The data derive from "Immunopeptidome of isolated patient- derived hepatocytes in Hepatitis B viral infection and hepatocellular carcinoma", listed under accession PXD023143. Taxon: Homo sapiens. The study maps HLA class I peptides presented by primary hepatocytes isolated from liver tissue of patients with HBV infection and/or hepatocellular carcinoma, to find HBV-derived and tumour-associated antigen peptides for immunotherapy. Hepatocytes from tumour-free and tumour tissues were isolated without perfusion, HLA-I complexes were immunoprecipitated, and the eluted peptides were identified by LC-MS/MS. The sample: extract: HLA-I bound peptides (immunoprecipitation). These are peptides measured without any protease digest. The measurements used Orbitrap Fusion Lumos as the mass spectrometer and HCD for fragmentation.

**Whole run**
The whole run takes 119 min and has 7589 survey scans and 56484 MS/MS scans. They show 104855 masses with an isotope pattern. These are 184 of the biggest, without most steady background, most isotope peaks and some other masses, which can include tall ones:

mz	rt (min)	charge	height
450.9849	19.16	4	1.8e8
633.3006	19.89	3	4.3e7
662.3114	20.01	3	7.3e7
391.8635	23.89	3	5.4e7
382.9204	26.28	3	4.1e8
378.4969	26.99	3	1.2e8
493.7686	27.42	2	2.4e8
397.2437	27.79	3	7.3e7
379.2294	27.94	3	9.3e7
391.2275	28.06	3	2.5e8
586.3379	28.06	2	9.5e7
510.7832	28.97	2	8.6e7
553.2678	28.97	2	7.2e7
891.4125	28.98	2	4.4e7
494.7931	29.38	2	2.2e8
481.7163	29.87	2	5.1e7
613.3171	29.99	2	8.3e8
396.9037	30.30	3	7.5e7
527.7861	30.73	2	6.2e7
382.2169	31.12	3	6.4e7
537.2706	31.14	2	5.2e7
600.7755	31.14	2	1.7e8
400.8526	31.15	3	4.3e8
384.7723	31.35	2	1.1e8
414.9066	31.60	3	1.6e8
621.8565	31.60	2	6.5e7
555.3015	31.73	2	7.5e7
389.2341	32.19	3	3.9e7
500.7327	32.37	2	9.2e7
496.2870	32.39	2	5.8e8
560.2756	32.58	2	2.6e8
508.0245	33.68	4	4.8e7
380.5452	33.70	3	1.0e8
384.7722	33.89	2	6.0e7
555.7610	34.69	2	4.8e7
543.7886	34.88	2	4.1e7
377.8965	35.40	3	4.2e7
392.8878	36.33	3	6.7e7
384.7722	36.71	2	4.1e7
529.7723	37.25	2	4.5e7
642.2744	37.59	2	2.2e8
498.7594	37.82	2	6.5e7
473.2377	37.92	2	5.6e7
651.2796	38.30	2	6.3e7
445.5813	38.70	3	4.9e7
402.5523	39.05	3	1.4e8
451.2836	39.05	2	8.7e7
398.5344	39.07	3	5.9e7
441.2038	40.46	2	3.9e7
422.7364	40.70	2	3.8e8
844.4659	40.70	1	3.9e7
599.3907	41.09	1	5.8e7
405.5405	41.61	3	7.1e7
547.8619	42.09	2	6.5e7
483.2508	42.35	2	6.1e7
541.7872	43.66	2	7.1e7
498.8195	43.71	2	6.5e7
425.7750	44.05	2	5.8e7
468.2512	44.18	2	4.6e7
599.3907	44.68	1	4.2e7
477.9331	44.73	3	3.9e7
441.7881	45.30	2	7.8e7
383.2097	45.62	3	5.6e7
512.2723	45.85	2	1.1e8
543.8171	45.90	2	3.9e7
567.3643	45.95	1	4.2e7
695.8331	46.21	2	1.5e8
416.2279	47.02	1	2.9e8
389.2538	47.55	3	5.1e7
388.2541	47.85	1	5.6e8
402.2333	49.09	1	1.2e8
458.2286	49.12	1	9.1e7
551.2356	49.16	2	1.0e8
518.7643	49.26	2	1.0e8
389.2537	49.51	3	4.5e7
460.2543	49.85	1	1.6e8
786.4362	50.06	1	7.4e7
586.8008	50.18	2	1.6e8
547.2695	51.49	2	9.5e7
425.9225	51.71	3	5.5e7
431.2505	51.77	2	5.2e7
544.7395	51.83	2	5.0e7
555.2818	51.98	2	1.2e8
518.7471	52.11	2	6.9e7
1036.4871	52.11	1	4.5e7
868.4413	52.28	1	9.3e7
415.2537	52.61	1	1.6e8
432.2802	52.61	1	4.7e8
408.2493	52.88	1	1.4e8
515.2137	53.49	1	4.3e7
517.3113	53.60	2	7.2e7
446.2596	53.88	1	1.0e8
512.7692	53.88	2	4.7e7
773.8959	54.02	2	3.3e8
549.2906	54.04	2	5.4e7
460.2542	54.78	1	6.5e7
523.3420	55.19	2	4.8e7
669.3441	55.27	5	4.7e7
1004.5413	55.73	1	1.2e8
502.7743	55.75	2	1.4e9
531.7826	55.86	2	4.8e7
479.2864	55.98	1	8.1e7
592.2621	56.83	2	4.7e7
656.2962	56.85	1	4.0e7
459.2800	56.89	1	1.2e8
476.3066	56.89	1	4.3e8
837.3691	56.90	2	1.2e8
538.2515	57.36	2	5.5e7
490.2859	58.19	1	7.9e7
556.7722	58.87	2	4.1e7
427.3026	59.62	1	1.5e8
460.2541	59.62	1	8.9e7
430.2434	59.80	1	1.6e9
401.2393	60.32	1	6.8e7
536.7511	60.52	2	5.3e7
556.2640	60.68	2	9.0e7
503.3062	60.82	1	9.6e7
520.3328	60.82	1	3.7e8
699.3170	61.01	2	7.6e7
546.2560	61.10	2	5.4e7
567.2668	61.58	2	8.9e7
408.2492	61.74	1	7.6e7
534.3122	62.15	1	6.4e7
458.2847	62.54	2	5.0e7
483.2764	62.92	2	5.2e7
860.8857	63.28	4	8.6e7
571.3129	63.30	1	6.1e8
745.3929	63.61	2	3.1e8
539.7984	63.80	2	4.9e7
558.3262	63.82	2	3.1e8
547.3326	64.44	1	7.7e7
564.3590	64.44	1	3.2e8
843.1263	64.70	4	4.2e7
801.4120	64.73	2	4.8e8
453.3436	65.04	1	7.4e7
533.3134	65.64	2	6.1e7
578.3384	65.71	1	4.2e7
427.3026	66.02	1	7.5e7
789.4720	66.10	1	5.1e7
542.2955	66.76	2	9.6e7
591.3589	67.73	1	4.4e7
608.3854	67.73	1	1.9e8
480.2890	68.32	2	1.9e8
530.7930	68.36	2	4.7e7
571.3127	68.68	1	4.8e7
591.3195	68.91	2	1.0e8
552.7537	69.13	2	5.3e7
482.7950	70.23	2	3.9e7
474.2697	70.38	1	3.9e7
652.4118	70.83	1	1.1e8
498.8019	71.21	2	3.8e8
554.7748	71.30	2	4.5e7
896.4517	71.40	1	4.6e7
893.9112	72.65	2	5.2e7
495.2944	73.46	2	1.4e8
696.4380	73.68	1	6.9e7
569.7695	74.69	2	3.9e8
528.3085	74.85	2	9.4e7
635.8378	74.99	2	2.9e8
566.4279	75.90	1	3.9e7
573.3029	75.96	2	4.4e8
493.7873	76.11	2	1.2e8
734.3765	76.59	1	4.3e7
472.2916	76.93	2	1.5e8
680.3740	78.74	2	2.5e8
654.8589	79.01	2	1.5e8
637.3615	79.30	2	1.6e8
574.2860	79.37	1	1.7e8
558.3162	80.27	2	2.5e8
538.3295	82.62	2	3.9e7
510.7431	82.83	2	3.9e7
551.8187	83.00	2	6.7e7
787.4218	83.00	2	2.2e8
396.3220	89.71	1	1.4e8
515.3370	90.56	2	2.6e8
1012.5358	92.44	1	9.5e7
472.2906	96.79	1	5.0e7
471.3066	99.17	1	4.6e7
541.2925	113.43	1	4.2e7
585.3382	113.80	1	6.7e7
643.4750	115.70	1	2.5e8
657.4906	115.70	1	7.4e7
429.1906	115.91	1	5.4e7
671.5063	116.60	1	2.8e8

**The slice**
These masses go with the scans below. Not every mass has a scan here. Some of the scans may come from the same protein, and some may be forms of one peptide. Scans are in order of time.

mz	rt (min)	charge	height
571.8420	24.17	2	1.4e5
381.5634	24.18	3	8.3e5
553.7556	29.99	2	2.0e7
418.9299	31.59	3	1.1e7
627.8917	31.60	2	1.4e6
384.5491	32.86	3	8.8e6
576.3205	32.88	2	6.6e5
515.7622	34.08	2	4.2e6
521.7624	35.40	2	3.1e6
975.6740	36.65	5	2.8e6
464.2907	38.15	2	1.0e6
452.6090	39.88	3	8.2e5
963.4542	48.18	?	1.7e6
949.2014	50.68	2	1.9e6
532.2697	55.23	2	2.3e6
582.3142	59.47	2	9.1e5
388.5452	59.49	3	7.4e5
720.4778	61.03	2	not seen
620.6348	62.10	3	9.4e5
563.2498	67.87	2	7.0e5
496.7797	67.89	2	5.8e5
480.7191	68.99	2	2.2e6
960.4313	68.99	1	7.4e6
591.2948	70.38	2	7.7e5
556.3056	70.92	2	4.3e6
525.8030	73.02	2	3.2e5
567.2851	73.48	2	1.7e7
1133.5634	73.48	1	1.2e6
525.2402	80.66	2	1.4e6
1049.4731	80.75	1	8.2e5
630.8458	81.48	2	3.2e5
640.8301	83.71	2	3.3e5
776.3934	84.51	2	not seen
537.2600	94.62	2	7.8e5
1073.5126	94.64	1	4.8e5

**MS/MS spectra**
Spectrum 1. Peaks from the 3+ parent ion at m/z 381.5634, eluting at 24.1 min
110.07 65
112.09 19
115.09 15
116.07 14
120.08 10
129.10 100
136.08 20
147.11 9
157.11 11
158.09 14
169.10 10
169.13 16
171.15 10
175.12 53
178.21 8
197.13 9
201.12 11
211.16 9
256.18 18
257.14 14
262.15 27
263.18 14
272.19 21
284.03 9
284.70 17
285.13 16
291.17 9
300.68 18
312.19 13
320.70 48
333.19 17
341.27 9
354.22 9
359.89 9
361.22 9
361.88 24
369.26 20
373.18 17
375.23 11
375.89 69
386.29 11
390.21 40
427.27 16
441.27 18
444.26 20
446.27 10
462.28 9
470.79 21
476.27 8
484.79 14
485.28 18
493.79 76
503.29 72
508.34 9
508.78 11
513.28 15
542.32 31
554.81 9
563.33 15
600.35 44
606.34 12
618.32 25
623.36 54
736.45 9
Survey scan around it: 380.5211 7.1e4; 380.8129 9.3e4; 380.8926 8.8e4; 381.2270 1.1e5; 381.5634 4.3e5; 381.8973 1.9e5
Proposed sequence: RVLRDISER-(amid) (99%)
Source protein: Uridine-cytidine kinase 2 (UCK2, Q9BZX2)
Peak assignments: imm R-NH3 = 112.09, b2-NH3^2 = 120.08, y1-NH3 = 157.11, int(IS) = 201.12, b2 = 256.18, b4^2 = 263.18, b5-NH3^2 = 312.19, b5^2 = 320.70, a3 = 341.27, b3 = 369.26, y3-NH3 = 373.18, p-NH3^3 = 375.89, y3 = 390.21, y7^2 = 444.26, b8-H2O^2 = 476.27, y8-H2O^2 = 484.79, b8^2 = 485.28, y8^2 = 493.79, y4 = 503.29, b4-NH3 = 508.34, y5 = 618.32, b5-NH3 = 623.36, b6-NH3 = 736.45

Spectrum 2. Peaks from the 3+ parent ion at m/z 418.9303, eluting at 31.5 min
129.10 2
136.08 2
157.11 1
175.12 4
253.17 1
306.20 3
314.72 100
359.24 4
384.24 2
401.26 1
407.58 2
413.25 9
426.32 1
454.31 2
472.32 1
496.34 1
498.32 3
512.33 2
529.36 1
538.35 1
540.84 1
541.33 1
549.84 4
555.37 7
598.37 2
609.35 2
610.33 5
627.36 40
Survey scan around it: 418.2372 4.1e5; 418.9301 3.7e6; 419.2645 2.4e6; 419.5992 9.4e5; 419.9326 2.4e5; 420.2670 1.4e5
Proposed sequence: RGIGKDIRALR (99%)
Source protein: Apolipoprotein L1 (APOL1, O14791)
Peak assignments: y1-H2O = 157.11, y1 = 175.12, y5-NH3^2 = 306.20, y5^2 = 314.72, y3 = 359.24, b4 = 384.24, p-NH3^3 = 413.25, int(IRAL) = 454.31, y4-NH3 = 498.32, b5 = 512.33, b10^2 = 540.84, y10-NH3^2 = 541.33, y10^2 = 549.84, b6-H2O = 609.35, b6-NH3 = 610.33, b6 = 627.36

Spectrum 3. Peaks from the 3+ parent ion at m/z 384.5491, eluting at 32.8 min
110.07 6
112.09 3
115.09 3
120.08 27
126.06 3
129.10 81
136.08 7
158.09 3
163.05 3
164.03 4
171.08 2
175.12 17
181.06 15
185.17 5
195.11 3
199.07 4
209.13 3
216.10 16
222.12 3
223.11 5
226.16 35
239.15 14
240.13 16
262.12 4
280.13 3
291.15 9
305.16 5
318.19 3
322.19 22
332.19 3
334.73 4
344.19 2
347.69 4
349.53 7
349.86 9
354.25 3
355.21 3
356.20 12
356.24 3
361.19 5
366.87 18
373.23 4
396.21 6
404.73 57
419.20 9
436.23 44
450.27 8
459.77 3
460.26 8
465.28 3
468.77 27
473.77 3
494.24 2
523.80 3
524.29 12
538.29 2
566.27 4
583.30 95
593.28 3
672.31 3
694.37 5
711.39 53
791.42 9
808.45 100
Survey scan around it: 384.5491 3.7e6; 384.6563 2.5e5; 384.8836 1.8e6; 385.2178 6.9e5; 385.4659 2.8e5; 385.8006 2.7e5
Proposed sequence: SQKPKFNFR (99%)
Source protein: Na(+)/citrate cotransporter (SLC13A5, Q86YT5)
Peak assignments: imm R-NH3 = 112.09, imm F = 120.08, y1-NH3 = 158.09, y1 = 175.12, b2-NH3 = 199.07, b2 = 216.10, int(KP) = 226.16, int(FN) = 262.12, y2-NH3 = 305.16, y2 = 322.19, b3 = 344.19, y5-NH3^2 = 347.69, int(KPK) = 354.25, y5^2 = 356.20, int(PKF) = 373.23, y6-NH3^2 = 396.21, y6^2 = 404.73, y3-NH3 = 419.20, y3 = 436.23, y7-NH3^2 = 460.26, y7^2 = 468.77, y8-NH3^2 = 524.29, y4-NH3 = 566.27, y4 = 583.30, y5-NH3 = 694.37, y5 = 711.39, y6-NH3 = 791.42, y6 = 808.45

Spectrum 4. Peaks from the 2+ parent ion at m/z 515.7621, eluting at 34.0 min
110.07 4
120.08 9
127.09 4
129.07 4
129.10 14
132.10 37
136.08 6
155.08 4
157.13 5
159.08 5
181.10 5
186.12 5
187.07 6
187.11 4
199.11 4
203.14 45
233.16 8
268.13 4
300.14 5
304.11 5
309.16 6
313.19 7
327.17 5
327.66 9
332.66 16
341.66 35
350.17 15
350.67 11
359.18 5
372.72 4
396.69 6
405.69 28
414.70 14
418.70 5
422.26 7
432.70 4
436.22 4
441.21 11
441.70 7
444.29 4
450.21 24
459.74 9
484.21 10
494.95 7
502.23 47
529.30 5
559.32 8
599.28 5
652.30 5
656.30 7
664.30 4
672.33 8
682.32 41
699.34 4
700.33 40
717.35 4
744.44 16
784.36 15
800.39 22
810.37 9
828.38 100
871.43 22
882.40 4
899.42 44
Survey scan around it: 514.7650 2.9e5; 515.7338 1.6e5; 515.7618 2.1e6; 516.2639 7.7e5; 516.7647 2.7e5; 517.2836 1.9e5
Proposed sequence: ERSEPTQAL (99%)
Source protein: Thioredoxin-like protein 1 (TXNL1, O43396)
Peak assignments: y1 = 132.10, int(PT-H2O) = 181.10, int(PT) = 199.11, y2 = 203.14, b5^2 = 300.14, int(PTQ-H2O) = 309.16, y3-H2O = 313.19, int(PTQ) = 327.17, b6-H2O^2 = 341.66, b6^2 = 350.67, b7-H2O^2 = 405.69, b7^2 = 414.70, b8-H2O^2 = 441.21, b8-NH3^2 = 441.70, b8^2 = 450.21, b4-H2O = 484.21, b4 = 502.23, y5 = 529.30, b5 = 599.28, a6 = 672.33, b6-H2O = 682.32, b6 = 700.33, a7 = 800.39, b7-H2O = 810.37, b7 = 828.38, a8 = 871.43, b8-NH3 = 882.40, b8 = 899.42

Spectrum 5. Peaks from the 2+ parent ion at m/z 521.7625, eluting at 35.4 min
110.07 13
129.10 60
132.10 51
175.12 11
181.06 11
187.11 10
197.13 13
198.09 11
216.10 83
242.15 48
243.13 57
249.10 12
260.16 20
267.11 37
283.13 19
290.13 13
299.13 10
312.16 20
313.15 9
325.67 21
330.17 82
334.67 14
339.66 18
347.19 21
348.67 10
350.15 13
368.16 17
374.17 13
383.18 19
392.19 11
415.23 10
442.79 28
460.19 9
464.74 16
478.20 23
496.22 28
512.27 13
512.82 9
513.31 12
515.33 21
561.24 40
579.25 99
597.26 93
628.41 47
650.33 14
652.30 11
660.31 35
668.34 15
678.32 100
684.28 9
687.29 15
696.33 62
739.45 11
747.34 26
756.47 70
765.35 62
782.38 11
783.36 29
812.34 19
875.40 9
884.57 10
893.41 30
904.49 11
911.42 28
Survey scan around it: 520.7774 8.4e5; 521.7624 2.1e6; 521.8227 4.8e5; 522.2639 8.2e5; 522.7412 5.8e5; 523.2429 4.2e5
Proposed sequence: EHTQTVSQL (99%)
Source protein: GRIP and coiled-coil domain-containing protein 2 (GCC2, Q8IWJ2)
Peak assignments: imm H = 110.07, y1 = 132.10, int(VS) = 187.11, int(SQ-H2O) = 198.09, int(SQ) = 216.10, y2-H2O = 242.15, y2-NH3 = 243.13, b2-H2O = 249.10, y2 = 260.16, b2 = 267.11, b5-H2O^2 = 290.13, b5^2 = 299.13, y3-NH3 = 330.17, b6-H2O^2 = 339.66, y3 = 347.19, b6^2 = 348.67, b3-H2O = 350.15, b3 = 368.16, b7-H2O^2 = 383.18, b7^2 = 392.19, b4-H2O = 478.20, b4 = 496.22, b5-H2O = 579.25, b5 = 597.26, a6 = 668.34, b6-H2O = 678.32, b6 = 696.33, b7-H2O = 765.35, b7 = 783.36, b8-H2O = 893.41, b8 = 911.42

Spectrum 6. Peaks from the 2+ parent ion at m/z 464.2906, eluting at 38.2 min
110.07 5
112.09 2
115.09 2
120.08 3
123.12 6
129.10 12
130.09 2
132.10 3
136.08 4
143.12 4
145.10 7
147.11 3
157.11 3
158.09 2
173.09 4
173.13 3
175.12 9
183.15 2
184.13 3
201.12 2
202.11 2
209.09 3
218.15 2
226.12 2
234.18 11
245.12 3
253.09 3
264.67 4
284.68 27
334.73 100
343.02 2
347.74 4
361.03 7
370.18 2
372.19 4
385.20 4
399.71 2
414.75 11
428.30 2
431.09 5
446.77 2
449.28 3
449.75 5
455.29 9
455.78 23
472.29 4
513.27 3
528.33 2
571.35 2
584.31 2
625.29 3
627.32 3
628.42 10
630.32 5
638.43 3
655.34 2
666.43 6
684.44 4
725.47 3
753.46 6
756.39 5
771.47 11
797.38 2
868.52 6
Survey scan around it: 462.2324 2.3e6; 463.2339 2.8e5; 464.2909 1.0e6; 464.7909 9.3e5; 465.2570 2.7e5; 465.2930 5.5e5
Proposed sequence: RSIVPISR (98%)
Source protein: Protein XRP2 (RP2, O75695)
Peak assignments: imm R-NH3 = 112.09, y1-H2O = 157.11, y1-NH3 = 158.09, y1 = 175.12, y2-NH3 = 245.12, p-H2O^2 = 455.29, p-NH3^2 = 455.78, y4 = 472.29, y5 = 571.35, a6 = 638.43, b6 = 666.43, y6 = 684.44, a7 = 725.47, b7 = 753.46, y7 = 771.47

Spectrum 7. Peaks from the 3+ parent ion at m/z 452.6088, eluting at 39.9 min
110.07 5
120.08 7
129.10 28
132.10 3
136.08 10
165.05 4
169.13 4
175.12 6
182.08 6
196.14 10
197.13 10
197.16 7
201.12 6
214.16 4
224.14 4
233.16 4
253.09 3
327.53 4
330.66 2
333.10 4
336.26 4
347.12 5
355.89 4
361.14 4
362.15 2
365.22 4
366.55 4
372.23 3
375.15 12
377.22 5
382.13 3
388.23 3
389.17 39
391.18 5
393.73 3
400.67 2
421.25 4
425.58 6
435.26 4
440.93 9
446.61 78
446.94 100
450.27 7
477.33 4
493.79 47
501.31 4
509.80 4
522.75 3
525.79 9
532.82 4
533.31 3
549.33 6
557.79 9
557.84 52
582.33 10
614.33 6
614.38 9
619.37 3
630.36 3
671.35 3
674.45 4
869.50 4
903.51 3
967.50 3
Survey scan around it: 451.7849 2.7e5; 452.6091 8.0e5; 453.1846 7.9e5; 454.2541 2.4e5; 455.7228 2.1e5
Proposed sequence: QLKSLRELNVR (99%)
Source protein: Leucine-rich repeat and calponin homology domain-containing protein 1 (LRCH1, Q9Y2L9)
Peak assignments: y1 = 175.12, int(SL) = 201.12, a2 = 214.16, b2-H2O = 224.14, y9^3 = 372.23, y3 = 388.23, y6^2 = 393.73, p-H2O^3 = 446.61, p-NH3^3 = 446.94, y7^2 = 450.27, y8^2 = 493.79, y4 = 501.31, b9-H2O^2 = 532.82, b9-NH3^2 = 533.31, y9-NH3^2 = 549.33, y9^2 = 557.84, y10^2 = 614.38, y5 = 630.36

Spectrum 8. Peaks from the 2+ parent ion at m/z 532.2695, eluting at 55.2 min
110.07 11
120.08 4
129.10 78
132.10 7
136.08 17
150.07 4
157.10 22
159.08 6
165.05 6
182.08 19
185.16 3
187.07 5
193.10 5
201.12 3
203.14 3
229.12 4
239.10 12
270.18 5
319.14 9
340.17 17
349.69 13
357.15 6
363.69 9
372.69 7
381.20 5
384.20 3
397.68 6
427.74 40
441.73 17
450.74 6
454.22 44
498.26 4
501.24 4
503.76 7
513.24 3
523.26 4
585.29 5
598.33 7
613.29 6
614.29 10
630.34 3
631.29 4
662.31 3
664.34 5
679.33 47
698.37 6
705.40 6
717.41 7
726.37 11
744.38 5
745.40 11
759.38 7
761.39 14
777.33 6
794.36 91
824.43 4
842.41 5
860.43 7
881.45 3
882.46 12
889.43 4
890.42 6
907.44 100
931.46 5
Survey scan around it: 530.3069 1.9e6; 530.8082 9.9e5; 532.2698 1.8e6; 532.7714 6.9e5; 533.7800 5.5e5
Proposed sequence: GVLDGRFHY (99%)
Source protein: DNA-directed RNA polymerase III subunit RPC2 (POLR3B, Q9NW08)
Peak assignments: imm H = 110.07, imm F = 120.08, a2 = 129.10, imm Y = 136.08, b2 = 157.10, y1 = 182.08, int(LD-CO) = 201.12, int(LD) = 229.12, b3 = 270.18, y2 = 319.14, y5^2 = 340.17, y6^2 = 397.68, b8^2 = 441.73, y7^2 = 454.22, int(GRFH) = 498.26, y8^2 = 503.76, p-H2O^2 = 523.26, b6 = 598.33, y5-NH3 = 662.31, y5 = 679.33, a7 = 717.41, b7 = 745.40, y6-NH3 = 777.33, y6 = 794.36, b8 = 882.46, y7-H2O = 889.43, y7-NH3 = 890.42, y7 = 907.44
Probable second peptide in the scan: VFHETPLGY [z=2] - y2 = 239.10, b3 = 384.20, b4 = 513.24, b5 = 614.29, b7 = 824.43, b8 = 881.45

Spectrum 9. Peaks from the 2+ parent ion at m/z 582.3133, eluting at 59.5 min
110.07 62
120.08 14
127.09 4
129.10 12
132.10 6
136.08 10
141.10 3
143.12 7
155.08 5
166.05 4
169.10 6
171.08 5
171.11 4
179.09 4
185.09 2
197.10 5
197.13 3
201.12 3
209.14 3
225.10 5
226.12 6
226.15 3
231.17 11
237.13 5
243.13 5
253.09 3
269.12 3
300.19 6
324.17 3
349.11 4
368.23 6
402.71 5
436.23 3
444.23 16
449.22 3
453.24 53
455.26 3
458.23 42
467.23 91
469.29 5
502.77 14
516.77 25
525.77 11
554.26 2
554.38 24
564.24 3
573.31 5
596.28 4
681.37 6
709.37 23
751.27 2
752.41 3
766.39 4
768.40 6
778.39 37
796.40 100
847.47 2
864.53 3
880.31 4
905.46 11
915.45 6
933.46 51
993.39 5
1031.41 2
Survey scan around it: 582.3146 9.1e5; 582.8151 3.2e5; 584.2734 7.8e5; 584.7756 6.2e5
Proposed sequence: ERYFISHVL (99%)
Source protein: Ribonucleoside-diphosphate reductase subunit M2 (RRM2, P31350)
Peak assignments: imm H = 110.07, imm F = 120.08, y1 = 132.10, imm Y = 136.08, int(SH-CO) = 197.10, int(IS) = 201.12, int(HV-CO) = 209.14, int(SH) = 225.10, y2 = 231.17, int(HV) = 237.13, b2-NH3 = 269.12, int(SHV) = 324.17, y3 = 368.23, b3 = 449.22, y4 = 455.26, b7-H2O^2 = 458.23, b7^2 = 467.23, b8^2 = 516.77, p-H2O^2 = 573.31, b4 = 596.28, a5 = 681.37, b5 = 709.37, a6 = 768.40, b6-H2O = 778.39, b6 = 796.40, a7 = 905.46, b7-H2O = 915.45, b7 = 933.46

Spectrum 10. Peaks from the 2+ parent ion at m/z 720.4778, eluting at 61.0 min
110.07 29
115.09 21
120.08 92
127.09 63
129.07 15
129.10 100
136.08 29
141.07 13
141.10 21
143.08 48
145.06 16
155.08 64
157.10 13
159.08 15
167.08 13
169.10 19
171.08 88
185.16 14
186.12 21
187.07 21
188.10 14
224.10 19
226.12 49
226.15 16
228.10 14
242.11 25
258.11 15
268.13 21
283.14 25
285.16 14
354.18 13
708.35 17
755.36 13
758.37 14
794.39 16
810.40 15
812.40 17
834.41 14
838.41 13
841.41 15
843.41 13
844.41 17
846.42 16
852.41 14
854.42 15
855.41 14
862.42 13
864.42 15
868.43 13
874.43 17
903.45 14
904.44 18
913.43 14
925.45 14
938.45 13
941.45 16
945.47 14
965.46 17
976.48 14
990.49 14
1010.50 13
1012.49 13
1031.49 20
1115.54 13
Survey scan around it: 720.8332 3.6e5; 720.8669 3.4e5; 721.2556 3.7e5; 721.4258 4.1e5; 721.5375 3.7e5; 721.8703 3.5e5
Proposed sequence: no reliable match

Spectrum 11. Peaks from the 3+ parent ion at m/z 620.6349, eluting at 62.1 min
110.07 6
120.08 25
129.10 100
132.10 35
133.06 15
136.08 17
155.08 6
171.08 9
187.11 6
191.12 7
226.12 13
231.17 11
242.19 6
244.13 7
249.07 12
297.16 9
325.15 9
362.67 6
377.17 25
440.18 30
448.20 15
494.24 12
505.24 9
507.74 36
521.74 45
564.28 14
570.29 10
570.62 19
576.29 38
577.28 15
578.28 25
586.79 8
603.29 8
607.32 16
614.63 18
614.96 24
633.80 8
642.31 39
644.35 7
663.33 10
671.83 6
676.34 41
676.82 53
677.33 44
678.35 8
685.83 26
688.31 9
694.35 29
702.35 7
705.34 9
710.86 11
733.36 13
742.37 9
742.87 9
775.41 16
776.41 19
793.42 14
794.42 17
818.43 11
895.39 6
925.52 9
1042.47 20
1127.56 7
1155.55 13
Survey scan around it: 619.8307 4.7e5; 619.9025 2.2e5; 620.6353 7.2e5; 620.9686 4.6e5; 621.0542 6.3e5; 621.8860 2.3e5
Proposed sequence: KKDFEYCQLQSKVED (90%)
Source protein: Myosin-3 (MYH3, P11055)
Peak assignments: imm F = 120.08, b2^2 = 129.10, imm Y = 136.08, int(KD) = 244.13, b8^2 = 521.74, y5 = 577.28, b9^2 = 578.28, p-H2O^3 = 614.63, p-NH3^3 = 614.96, b10-NH3^2 = 633.80, b10^2 = 642.31, b11-H2O^2 = 676.82, b11^2 = 685.83, y6-NH3 = 688.31, y6 = 705.34, y7 = 818.43, b8 = 1042.47, a9 = 1127.56, b9 = 1155.55

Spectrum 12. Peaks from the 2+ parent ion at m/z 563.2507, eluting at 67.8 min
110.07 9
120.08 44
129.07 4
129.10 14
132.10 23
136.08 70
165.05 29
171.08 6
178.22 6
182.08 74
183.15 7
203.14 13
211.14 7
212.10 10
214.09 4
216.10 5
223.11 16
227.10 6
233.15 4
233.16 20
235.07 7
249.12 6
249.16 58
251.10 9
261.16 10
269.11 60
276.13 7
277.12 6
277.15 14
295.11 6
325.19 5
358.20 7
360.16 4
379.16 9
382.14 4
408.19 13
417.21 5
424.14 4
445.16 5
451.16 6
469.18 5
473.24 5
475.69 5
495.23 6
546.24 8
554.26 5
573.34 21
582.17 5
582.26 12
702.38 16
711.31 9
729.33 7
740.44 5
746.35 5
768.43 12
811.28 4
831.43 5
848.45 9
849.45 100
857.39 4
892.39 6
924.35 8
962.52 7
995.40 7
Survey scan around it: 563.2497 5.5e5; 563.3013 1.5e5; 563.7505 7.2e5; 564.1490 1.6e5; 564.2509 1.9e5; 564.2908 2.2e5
Proposed sequence: LFM(ox)SSFQSY (99%)
Source protein: Interleukin-32 (IL32, P24001)
Peak assignments: imm F = 120.08, imm Y = 136.08, y1 = 182.08, a2 = 233.16, y2-H2O = 251.10, b2 = 261.16, y2 = 269.11, y3-H2O = 379.16, int(FM(ox)S) = 382.14, b3 = 408.19, int(FM(ox)SS) = 469.18, b4 = 495.23, a5 = 554.26, b5 = 582.26, b6-H2O = 711.31, b6 = 729.33, b7 = 857.39

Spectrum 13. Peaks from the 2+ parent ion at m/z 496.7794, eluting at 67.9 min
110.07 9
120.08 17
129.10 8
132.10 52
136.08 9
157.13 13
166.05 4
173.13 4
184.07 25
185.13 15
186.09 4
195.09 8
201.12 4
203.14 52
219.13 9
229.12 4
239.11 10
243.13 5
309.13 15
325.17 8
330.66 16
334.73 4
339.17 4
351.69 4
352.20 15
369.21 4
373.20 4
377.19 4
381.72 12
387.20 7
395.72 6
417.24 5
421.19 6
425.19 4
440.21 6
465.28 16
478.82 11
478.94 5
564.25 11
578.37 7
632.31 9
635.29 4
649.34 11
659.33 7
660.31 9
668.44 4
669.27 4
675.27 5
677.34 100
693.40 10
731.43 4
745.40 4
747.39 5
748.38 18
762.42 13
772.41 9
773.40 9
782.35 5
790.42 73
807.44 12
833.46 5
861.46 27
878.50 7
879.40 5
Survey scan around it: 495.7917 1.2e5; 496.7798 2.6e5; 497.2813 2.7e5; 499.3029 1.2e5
Proposed sequence: GHNPTGLLAL (99%)
Source protein: Gamma-adducin (ADD3, Q9UEY8)
Peak assignments: imm H = 110.07, y1 = 132.10, y2-H2O = 185.13, b2 = 195.09, y2 = 203.14, b3 = 309.13, b7-NH3^2 = 330.66, b7^2 = 339.17, int(PTGL) = 369.21, b8-NH3^2 = 387.20, b8^2 = 395.72, b6 = 564.25, a7 = 649.34, b7-H2O = 659.33, b7-NH3 = 660.31, b7 = 677.34, a8 = 762.42, b8-H2O = 772.41, b8-NH3 = 773.40, b8 = 790.42, a9 = 833.46, b9 = 861.46

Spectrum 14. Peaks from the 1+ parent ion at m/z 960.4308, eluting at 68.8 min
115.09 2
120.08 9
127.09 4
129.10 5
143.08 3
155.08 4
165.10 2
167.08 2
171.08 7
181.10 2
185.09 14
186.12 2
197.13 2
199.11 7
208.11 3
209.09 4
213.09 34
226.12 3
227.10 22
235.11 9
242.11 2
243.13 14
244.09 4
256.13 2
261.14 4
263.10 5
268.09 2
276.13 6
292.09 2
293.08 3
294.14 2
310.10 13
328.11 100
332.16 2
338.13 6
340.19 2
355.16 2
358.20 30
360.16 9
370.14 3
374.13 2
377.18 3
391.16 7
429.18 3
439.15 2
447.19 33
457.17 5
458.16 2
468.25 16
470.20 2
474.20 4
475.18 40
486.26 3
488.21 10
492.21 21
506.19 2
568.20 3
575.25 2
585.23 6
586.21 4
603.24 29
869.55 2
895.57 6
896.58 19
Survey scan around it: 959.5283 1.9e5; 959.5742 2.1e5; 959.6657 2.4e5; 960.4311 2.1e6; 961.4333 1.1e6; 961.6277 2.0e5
Proposed sequence: DPDFQPEL (98%)
Source protein: Thioredoxin-like protein 1 (TXNL1, O43396)
Peak assignments: imm F = 120.08, a2 = 185.09, int(PE-CO) = 199.11, int(PE-H2O) = 209.09, b2 = 213.09, int(QP) = 226.12, int(PE) = 227.10, int(DF-CO) = 235.11, y2-H2O = 243.13, y2 = 261.14, int(DF) = 263.10, int(FQ) = 276.13, b3 = 328.11, y3-H2O = 340.19, int(QPE) = 355.16, y3 = 358.20, int(PDF) = 360.16, int(DFQ) = 391.16, a4 = 447.19, b4-H2O = 457.17, y4-H2O = 468.25, b4 = 475.18, y4 = 486.26, int(PDFQ) = 488.21, a5 = 575.25, b5-H2O = 585.23, b5-NH3 = 586.21, b5 = 603.24

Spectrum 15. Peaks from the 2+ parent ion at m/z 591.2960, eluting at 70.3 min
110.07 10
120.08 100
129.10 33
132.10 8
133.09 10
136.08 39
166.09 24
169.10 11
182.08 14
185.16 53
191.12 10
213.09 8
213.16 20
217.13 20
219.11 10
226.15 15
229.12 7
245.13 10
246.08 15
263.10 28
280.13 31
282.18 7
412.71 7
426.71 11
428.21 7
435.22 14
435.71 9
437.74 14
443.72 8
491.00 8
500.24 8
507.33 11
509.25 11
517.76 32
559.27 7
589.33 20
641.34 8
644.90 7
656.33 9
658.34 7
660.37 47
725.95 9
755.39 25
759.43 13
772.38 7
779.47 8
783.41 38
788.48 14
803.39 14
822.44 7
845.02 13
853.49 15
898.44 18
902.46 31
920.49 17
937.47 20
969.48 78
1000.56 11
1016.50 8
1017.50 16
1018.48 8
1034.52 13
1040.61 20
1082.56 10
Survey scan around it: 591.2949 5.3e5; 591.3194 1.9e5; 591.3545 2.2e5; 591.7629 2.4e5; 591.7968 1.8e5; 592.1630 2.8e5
Proposed sequence: FPDSKDLVNF (99%)
Source protein: Na(+)/citrate cotransporter (SLC13A5, Q86YT5)
Peak assignments: imm F = 120.08, y1 = 166.09, a2 = 217.13, b2 = 245.13, y2-NH3 = 263.10, y2 = 280.13, int(PDSK) = 428.21, b9-NH3^2 = 500.24, y9-NH3^2 = 509.25, y9^2 = 517.76, int(PDSKDL) = 656.33, b7 = 803.39, y7 = 822.44, b8 = 902.46, y8 = 937.47, b9 = 1016.50, y9-NH3 = 1017.50, y9 = 1034.52
Probable second peptide in the scan: VIADLRNAFY [z=2] - y1 = 182.08, b2 = 213.16, y6 = 783.41, b8 = 853.49, y7 = 898.44, y8 = 969.48, b9 = 1000.56, y9 = 1082.56

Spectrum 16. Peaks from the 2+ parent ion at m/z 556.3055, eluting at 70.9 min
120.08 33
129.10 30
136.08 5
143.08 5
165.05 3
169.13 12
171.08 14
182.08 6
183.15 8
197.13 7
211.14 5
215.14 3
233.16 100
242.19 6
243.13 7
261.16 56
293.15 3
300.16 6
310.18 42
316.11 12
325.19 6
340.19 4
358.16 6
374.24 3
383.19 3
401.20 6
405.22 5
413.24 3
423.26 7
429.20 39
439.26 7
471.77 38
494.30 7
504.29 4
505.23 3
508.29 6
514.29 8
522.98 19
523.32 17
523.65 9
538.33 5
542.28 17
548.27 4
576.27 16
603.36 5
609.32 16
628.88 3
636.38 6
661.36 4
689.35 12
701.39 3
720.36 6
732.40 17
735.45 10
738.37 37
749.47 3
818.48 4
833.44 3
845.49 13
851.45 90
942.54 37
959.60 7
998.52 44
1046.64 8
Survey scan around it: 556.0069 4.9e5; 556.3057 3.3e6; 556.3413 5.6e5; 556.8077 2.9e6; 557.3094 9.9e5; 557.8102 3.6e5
Proposed sequence: IFIEDAIKY (99%)
Source protein: Apolipoprotein L1 (APOL1, O14791)
Peak assignments: imm F = 120.08, imm Y = 136.08, y1 = 182.08, int(IE-CO) = 215.14, a2 = 233.16, int(IK) = 242.19, int(IE) = 243.13, b2 = 261.16, y2-NH3 = 293.15, int(DAI) = 300.16, y2 = 310.18, int(EDA) = 316.11, int(IED) = 358.16, b3 = 374.24, y3 = 423.26, int(IEDA) = 429.20, y4 = 494.30, int(FIED) = 505.23, y5 = 609.32, a6 = 661.36, b6 = 689.35, y6-H2O = 720.36, y6 = 738.37, y7-H2O = 833.44, y7 = 851.45, y8 = 998.52

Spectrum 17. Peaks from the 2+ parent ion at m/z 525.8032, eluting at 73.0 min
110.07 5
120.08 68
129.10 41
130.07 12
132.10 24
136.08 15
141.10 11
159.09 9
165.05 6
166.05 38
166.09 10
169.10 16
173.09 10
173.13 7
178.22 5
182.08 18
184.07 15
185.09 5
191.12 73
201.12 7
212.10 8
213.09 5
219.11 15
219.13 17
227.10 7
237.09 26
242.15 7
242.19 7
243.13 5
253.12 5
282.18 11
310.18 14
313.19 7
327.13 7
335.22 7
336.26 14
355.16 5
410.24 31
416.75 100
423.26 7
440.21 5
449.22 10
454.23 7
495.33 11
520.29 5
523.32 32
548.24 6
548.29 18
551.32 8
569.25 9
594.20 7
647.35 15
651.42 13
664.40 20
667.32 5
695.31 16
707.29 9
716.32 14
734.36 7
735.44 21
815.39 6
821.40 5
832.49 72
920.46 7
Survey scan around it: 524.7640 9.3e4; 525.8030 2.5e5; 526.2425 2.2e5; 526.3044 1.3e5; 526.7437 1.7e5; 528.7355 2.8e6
Proposed sequence: AFPALQLKY (99%)
Source protein: Leucine-rich repeats and immunoglobulin-like domains protein 3 (LRIG3, Q6UXM1)
Peak assignments: imm F = 120.08, imm Y = 136.08, int(PA-CO) = 141.10, int(PA) = 169.10, y1 = 182.08, a2 = 191.12, b2 = 219.11, int(LQ) = 242.15, int(LK) = 242.19, int(PAL) = 282.18, y2 = 310.18, int(ALQ) = 313.19, int(PALQ) = 410.24, y7^2 = 416.75, y3 = 423.26, int(PALQL) = 523.32, y4 = 551.32, int(PALQLK) = 651.42, y5 = 664.40, y6 = 735.44, y7 = 832.49

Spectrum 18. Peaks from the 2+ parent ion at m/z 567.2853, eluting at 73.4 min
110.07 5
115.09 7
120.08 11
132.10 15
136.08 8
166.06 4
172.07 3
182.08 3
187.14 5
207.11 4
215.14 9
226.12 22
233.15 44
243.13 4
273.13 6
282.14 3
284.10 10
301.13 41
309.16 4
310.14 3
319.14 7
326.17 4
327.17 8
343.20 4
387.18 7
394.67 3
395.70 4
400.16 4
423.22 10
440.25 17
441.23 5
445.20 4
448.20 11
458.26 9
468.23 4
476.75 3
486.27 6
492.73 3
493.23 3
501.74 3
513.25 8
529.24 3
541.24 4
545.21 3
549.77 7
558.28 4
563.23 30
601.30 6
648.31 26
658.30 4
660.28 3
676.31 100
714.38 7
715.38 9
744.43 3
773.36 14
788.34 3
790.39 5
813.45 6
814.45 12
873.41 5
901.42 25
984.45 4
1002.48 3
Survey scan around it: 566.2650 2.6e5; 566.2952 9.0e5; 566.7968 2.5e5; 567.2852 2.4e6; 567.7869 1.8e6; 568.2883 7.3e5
Proposed sequence: YHFDLPQTL (99%)
Source protein: Cytosolic beta-glucosidase (GBA3, Q9H227)
Peak assignments: imm H = 110.07, imm F = 120.08, y1 = 132.10, imm Y = 136.08, y2-H2O = 215.14, int(PQ) = 226.12, y2 = 233.15, a2 = 273.13, b2 = 301.13, int(PQT-H2O) = 309.16, int(DLP) = 326.17, int(PQT) = 327.17, y3-H2O = 343.20, b6^2 = 387.18, int(HFD) = 400.16, y4-H2O = 440.25, b3 = 448.20, y4 = 458.26, y8-H2O^2 = 476.75, b8-H2O^2 = 492.73, b8-NH3^2 = 493.23, b8^2 = 501.74, int(HFDL) = 513.25, b4-H2O = 545.21, p-H2O^2 = 558.28, b4 = 563.23, a5 = 648.31, b5-H2O = 658.30, b5 = 676.31, b6 = 773.36, b7 = 901.42, b8-H2O = 984.45, b8 = 1002.48

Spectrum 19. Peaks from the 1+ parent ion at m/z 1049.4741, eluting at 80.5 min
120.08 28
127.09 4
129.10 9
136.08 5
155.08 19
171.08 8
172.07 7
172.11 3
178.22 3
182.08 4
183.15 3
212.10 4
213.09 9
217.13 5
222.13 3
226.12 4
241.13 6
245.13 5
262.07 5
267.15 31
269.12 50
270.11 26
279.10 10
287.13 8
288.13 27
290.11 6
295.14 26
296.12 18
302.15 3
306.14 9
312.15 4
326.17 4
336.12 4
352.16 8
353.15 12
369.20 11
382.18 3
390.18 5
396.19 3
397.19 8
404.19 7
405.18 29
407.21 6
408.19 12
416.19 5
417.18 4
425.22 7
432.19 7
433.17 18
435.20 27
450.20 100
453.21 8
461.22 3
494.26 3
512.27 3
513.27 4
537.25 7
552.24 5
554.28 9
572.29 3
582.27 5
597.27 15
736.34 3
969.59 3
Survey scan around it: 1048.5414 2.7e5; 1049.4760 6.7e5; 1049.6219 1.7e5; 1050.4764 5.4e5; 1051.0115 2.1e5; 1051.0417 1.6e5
Proposed sequence: FFGTFPGNY (99%)
Source protein: Sorbin and SH3 domain-containing protein 2 (SORBS2, O94875)
Peak assignments: imm F = 120.08, int(PG-CO) = 127.09, imm Y = 136.08, int(PG) = 155.08, int(GN) = 172.07, y1 = 182.08, int(FP-CO) = 217.13, int(FP) = 245.13, a2 = 267.15, int(PGN) = 269.12, int(FGT-H2O) = 288.13, b2 = 295.14, y2 = 296.12, int(FPG) = 302.15, int(FGT) = 306.14, b3 = 352.16, y3 = 353.15, int(FPGN) = 416.19, a4 = 425.22, y4-H2O = 432.19, y4-NH3 = 433.17, b4-H2O = 435.20, y4 = 450.20, b4 = 453.21, b5-H2O = 582.27, y5 = 597.27, b7-H2O = 736.34

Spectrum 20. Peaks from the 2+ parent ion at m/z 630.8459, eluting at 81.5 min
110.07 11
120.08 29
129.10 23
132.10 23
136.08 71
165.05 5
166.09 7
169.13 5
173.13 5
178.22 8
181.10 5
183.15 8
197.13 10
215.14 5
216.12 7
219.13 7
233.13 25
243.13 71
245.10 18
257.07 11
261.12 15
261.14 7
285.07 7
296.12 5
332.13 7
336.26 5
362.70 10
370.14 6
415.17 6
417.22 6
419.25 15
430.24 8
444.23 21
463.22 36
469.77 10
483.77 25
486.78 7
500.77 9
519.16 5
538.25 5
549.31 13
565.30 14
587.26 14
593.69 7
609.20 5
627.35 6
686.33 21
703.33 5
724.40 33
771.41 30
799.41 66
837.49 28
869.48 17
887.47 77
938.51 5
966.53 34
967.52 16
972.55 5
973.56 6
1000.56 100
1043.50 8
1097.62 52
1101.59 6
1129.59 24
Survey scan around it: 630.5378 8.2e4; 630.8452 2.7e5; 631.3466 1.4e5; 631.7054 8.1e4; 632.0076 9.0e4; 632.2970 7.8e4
Proposed sequence: YPLDRLEIEL (85%)
Source protein: Vascular cell adhesion protein 1 (VCAM1, P19320)
Peak assignments: y1 = 132.10, imm Y = 136.08, a2 = 233.13, y2-H2O = 243.13, b2 = 261.12, y2 = 261.14, b7^2 = 444.23, b8^2 = 500.77, y9^2 = 549.31, b9^2 = 565.30, int(PLDRLE) = 724.40, y7-H2O = 869.48, b7 = 887.47, y9 = 1097.62, a9 = 1101.59, b9 = 1129.59

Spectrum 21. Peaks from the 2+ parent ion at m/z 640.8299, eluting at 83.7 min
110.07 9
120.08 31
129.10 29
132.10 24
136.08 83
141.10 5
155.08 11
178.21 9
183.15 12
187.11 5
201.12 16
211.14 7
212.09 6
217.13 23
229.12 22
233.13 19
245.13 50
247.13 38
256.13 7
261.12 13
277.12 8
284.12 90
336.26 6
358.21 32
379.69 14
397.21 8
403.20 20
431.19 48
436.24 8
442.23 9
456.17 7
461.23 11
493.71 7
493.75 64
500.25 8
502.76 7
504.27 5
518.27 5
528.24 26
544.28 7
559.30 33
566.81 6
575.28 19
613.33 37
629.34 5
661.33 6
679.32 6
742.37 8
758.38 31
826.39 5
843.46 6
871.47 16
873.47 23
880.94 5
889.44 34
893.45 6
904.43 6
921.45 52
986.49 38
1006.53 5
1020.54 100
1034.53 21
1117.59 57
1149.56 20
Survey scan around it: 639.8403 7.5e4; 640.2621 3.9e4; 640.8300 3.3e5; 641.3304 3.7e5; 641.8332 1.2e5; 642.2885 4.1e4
Proposed sequence: YPFDRLEIDL (99%)
Source protein: Vascular cell adhesion protein 1 (VCAM1, P19320)
Peak assignments: imm F = 120.08, y1 = 132.10, imm Y = 136.08, int(PF-CO) = 217.13, y2-H2O = 229.12, a2 = 233.13, int(PF) = 245.13, y2 = 247.13, b2 = 261.12, b7^2 = 461.23, y9^2 = 559.30, b9^2 = 575.28, int(PFDRL) = 629.34, b5 = 679.32, int(PFDRLE) = 758.38, y7 = 873.47, a7 = 893.45, b7-NH3 = 904.43, b7 = 921.45, a8 = 1006.53, y8 = 1020.54, b8 = 1034.53, y9 = 1117.59, b9 = 1149.56

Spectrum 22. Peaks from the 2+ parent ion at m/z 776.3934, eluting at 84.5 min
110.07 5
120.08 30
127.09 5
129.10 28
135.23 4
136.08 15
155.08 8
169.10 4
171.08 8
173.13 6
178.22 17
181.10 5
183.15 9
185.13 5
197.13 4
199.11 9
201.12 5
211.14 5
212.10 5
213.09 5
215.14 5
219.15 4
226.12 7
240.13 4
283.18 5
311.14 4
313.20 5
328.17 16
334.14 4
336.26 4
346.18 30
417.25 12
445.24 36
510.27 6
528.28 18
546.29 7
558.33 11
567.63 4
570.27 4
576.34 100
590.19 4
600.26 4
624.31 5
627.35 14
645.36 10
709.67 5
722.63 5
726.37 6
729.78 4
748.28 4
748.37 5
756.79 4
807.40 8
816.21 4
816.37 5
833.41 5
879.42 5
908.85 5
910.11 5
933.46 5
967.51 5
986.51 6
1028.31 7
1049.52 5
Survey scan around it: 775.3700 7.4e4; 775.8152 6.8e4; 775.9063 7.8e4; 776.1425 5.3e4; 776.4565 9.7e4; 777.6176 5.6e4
Proposed sequence: no confident match

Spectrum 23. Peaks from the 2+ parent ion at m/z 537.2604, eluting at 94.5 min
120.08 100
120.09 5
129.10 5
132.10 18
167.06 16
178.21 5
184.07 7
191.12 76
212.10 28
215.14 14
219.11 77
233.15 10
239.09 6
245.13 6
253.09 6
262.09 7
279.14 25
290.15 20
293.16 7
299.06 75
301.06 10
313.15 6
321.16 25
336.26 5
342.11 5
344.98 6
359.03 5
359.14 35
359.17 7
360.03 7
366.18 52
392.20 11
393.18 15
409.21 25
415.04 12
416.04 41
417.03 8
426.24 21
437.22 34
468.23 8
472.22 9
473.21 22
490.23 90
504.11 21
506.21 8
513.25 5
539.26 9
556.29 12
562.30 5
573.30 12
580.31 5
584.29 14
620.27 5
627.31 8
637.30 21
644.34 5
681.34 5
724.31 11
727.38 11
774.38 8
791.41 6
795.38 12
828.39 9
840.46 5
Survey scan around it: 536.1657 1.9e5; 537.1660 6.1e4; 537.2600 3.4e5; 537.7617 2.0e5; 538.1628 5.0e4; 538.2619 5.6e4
Proposed sequence: FAFAFPNM(ox)L (99%)
Source protein: Na(+)/citrate cotransporter (SLC13A5, Q86YT5)
Peak assignments: imm F = 120.08, y1 = 132.10, a2 = 191.12, int(PN) = 212.10, y2-CH4SO = 215.14, b2 = 219.11, int(FP) = 245.13, int(NM(ox)) = 262.09, y2 = 279.14, int(AFA) = 290.15, int(PNM(ox)) = 359.14, int(FPN) = 359.17, b3 = 366.18, y3 = 393.18, y4-CH4SO = 426.24, b4 = 437.22, y4-H2O = 472.22, y4-NH3 = 473.21, y4 = 490.23, int(FPNM(ox)) = 506.21, y5-CH4SO = 573.30, b5 = 584.29, y5-NH3 = 620.27, y5 = 637.30, y6-CH4SO = 644.34, b6 = 681.34, y7-CH4SO = 791.41, b7 = 795.38

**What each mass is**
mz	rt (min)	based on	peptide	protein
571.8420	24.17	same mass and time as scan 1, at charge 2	RVLRDISER-(amid)	UCK2
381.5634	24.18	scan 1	RVLRDISER-(amid)	UCK2
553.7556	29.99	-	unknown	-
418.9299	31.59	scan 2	RGIGKDIRALR	APOL1
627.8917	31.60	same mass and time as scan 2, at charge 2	RGIGKDIRALR	APOL1
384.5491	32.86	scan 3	SQKPKFNFR	SLC13A5
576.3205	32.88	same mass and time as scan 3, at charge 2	SQKPKFNFR	SLC13A5
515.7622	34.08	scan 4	ERSEPTQAL	TXNL1
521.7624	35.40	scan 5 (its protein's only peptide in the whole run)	EHTQTVSQL	GCC2 (rests on one peptide)
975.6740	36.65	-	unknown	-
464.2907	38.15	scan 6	RSIVPISR	RP2
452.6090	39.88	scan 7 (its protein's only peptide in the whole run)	QLKSLRELNVR	LRCH1 (rests on one peptide)
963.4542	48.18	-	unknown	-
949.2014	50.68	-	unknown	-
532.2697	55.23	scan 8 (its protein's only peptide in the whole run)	GVLDGRFHY	POLR3B (rests on one peptide)
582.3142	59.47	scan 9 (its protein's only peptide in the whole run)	ERYFISHVL	RRM2 (rests on one peptide)
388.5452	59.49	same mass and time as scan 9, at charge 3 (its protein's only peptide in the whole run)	ERYFISHVL	RRM2 (rests on one peptide)
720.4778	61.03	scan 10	unknown	-
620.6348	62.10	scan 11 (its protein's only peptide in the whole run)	KKDFEYCQLQSKVED	MYH3 (rests on one peptide)
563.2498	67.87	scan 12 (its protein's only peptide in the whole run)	LFM(ox)SSFQSY	IL32 (rests on one peptide)
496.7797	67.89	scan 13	GHNPTGLLAL	ADD3
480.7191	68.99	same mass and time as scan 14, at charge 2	DPDFQPEL	TXNL1
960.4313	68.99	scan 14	DPDFQPEL	TXNL1
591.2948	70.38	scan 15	FPDSKDLVNF	SLC13A5
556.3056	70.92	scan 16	IFIEDAIKY	APOL1
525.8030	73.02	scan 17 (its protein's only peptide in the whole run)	AFPALQLKY	LRIG3 (rests on one peptide)
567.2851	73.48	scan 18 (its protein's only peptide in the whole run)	YHFDLPQTL	GBA3 (rests on one peptide)
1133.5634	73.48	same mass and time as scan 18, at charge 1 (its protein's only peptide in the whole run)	YHFDLPQTL	GBA3 (rests on one peptide)
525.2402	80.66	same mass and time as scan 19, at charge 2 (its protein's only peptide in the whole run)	FFGTFPGNY	SORBS2 (rests on one peptide)
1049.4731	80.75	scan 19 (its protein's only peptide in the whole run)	FFGTFPGNY	SORBS2 (rests on one peptide)
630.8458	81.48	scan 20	YPLDRLEIEL	VCAM1
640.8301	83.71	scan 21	YPFDRLEIDL	VCAM1
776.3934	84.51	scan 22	unknown	-
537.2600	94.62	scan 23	FAFAFPNM(ox)L	SLC13A5
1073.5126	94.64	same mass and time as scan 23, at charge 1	FAFAFPNM(ox)L	SLC13A5

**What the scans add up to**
- Scans 2 and 16: 2 peptides of Apolipoprotein L1 (APOL1, O14791). These scans cover residues 66-74 and 277-287 of its 398 residues.
- Scans 3, 15 and 23: 3 peptides of Na(+)/citrate cotransporter (SLC13A5, Q86YT5). These scans cover residues 241-250, 254-262 and 372-380 of its 568 residues.
- Scans 4 and 14: 2 peptides of Thioredoxin-like protein 1 (TXNL1, O43396). These scans cover residues 10-17 and 210-218 of its 289 residues.
- Scans 20 and 21: 2 peptides of Vascular cell adhesion protein 1 (VCAM1, P19320). These scans cover residues 143-152 and 431-440 of its 739 residues.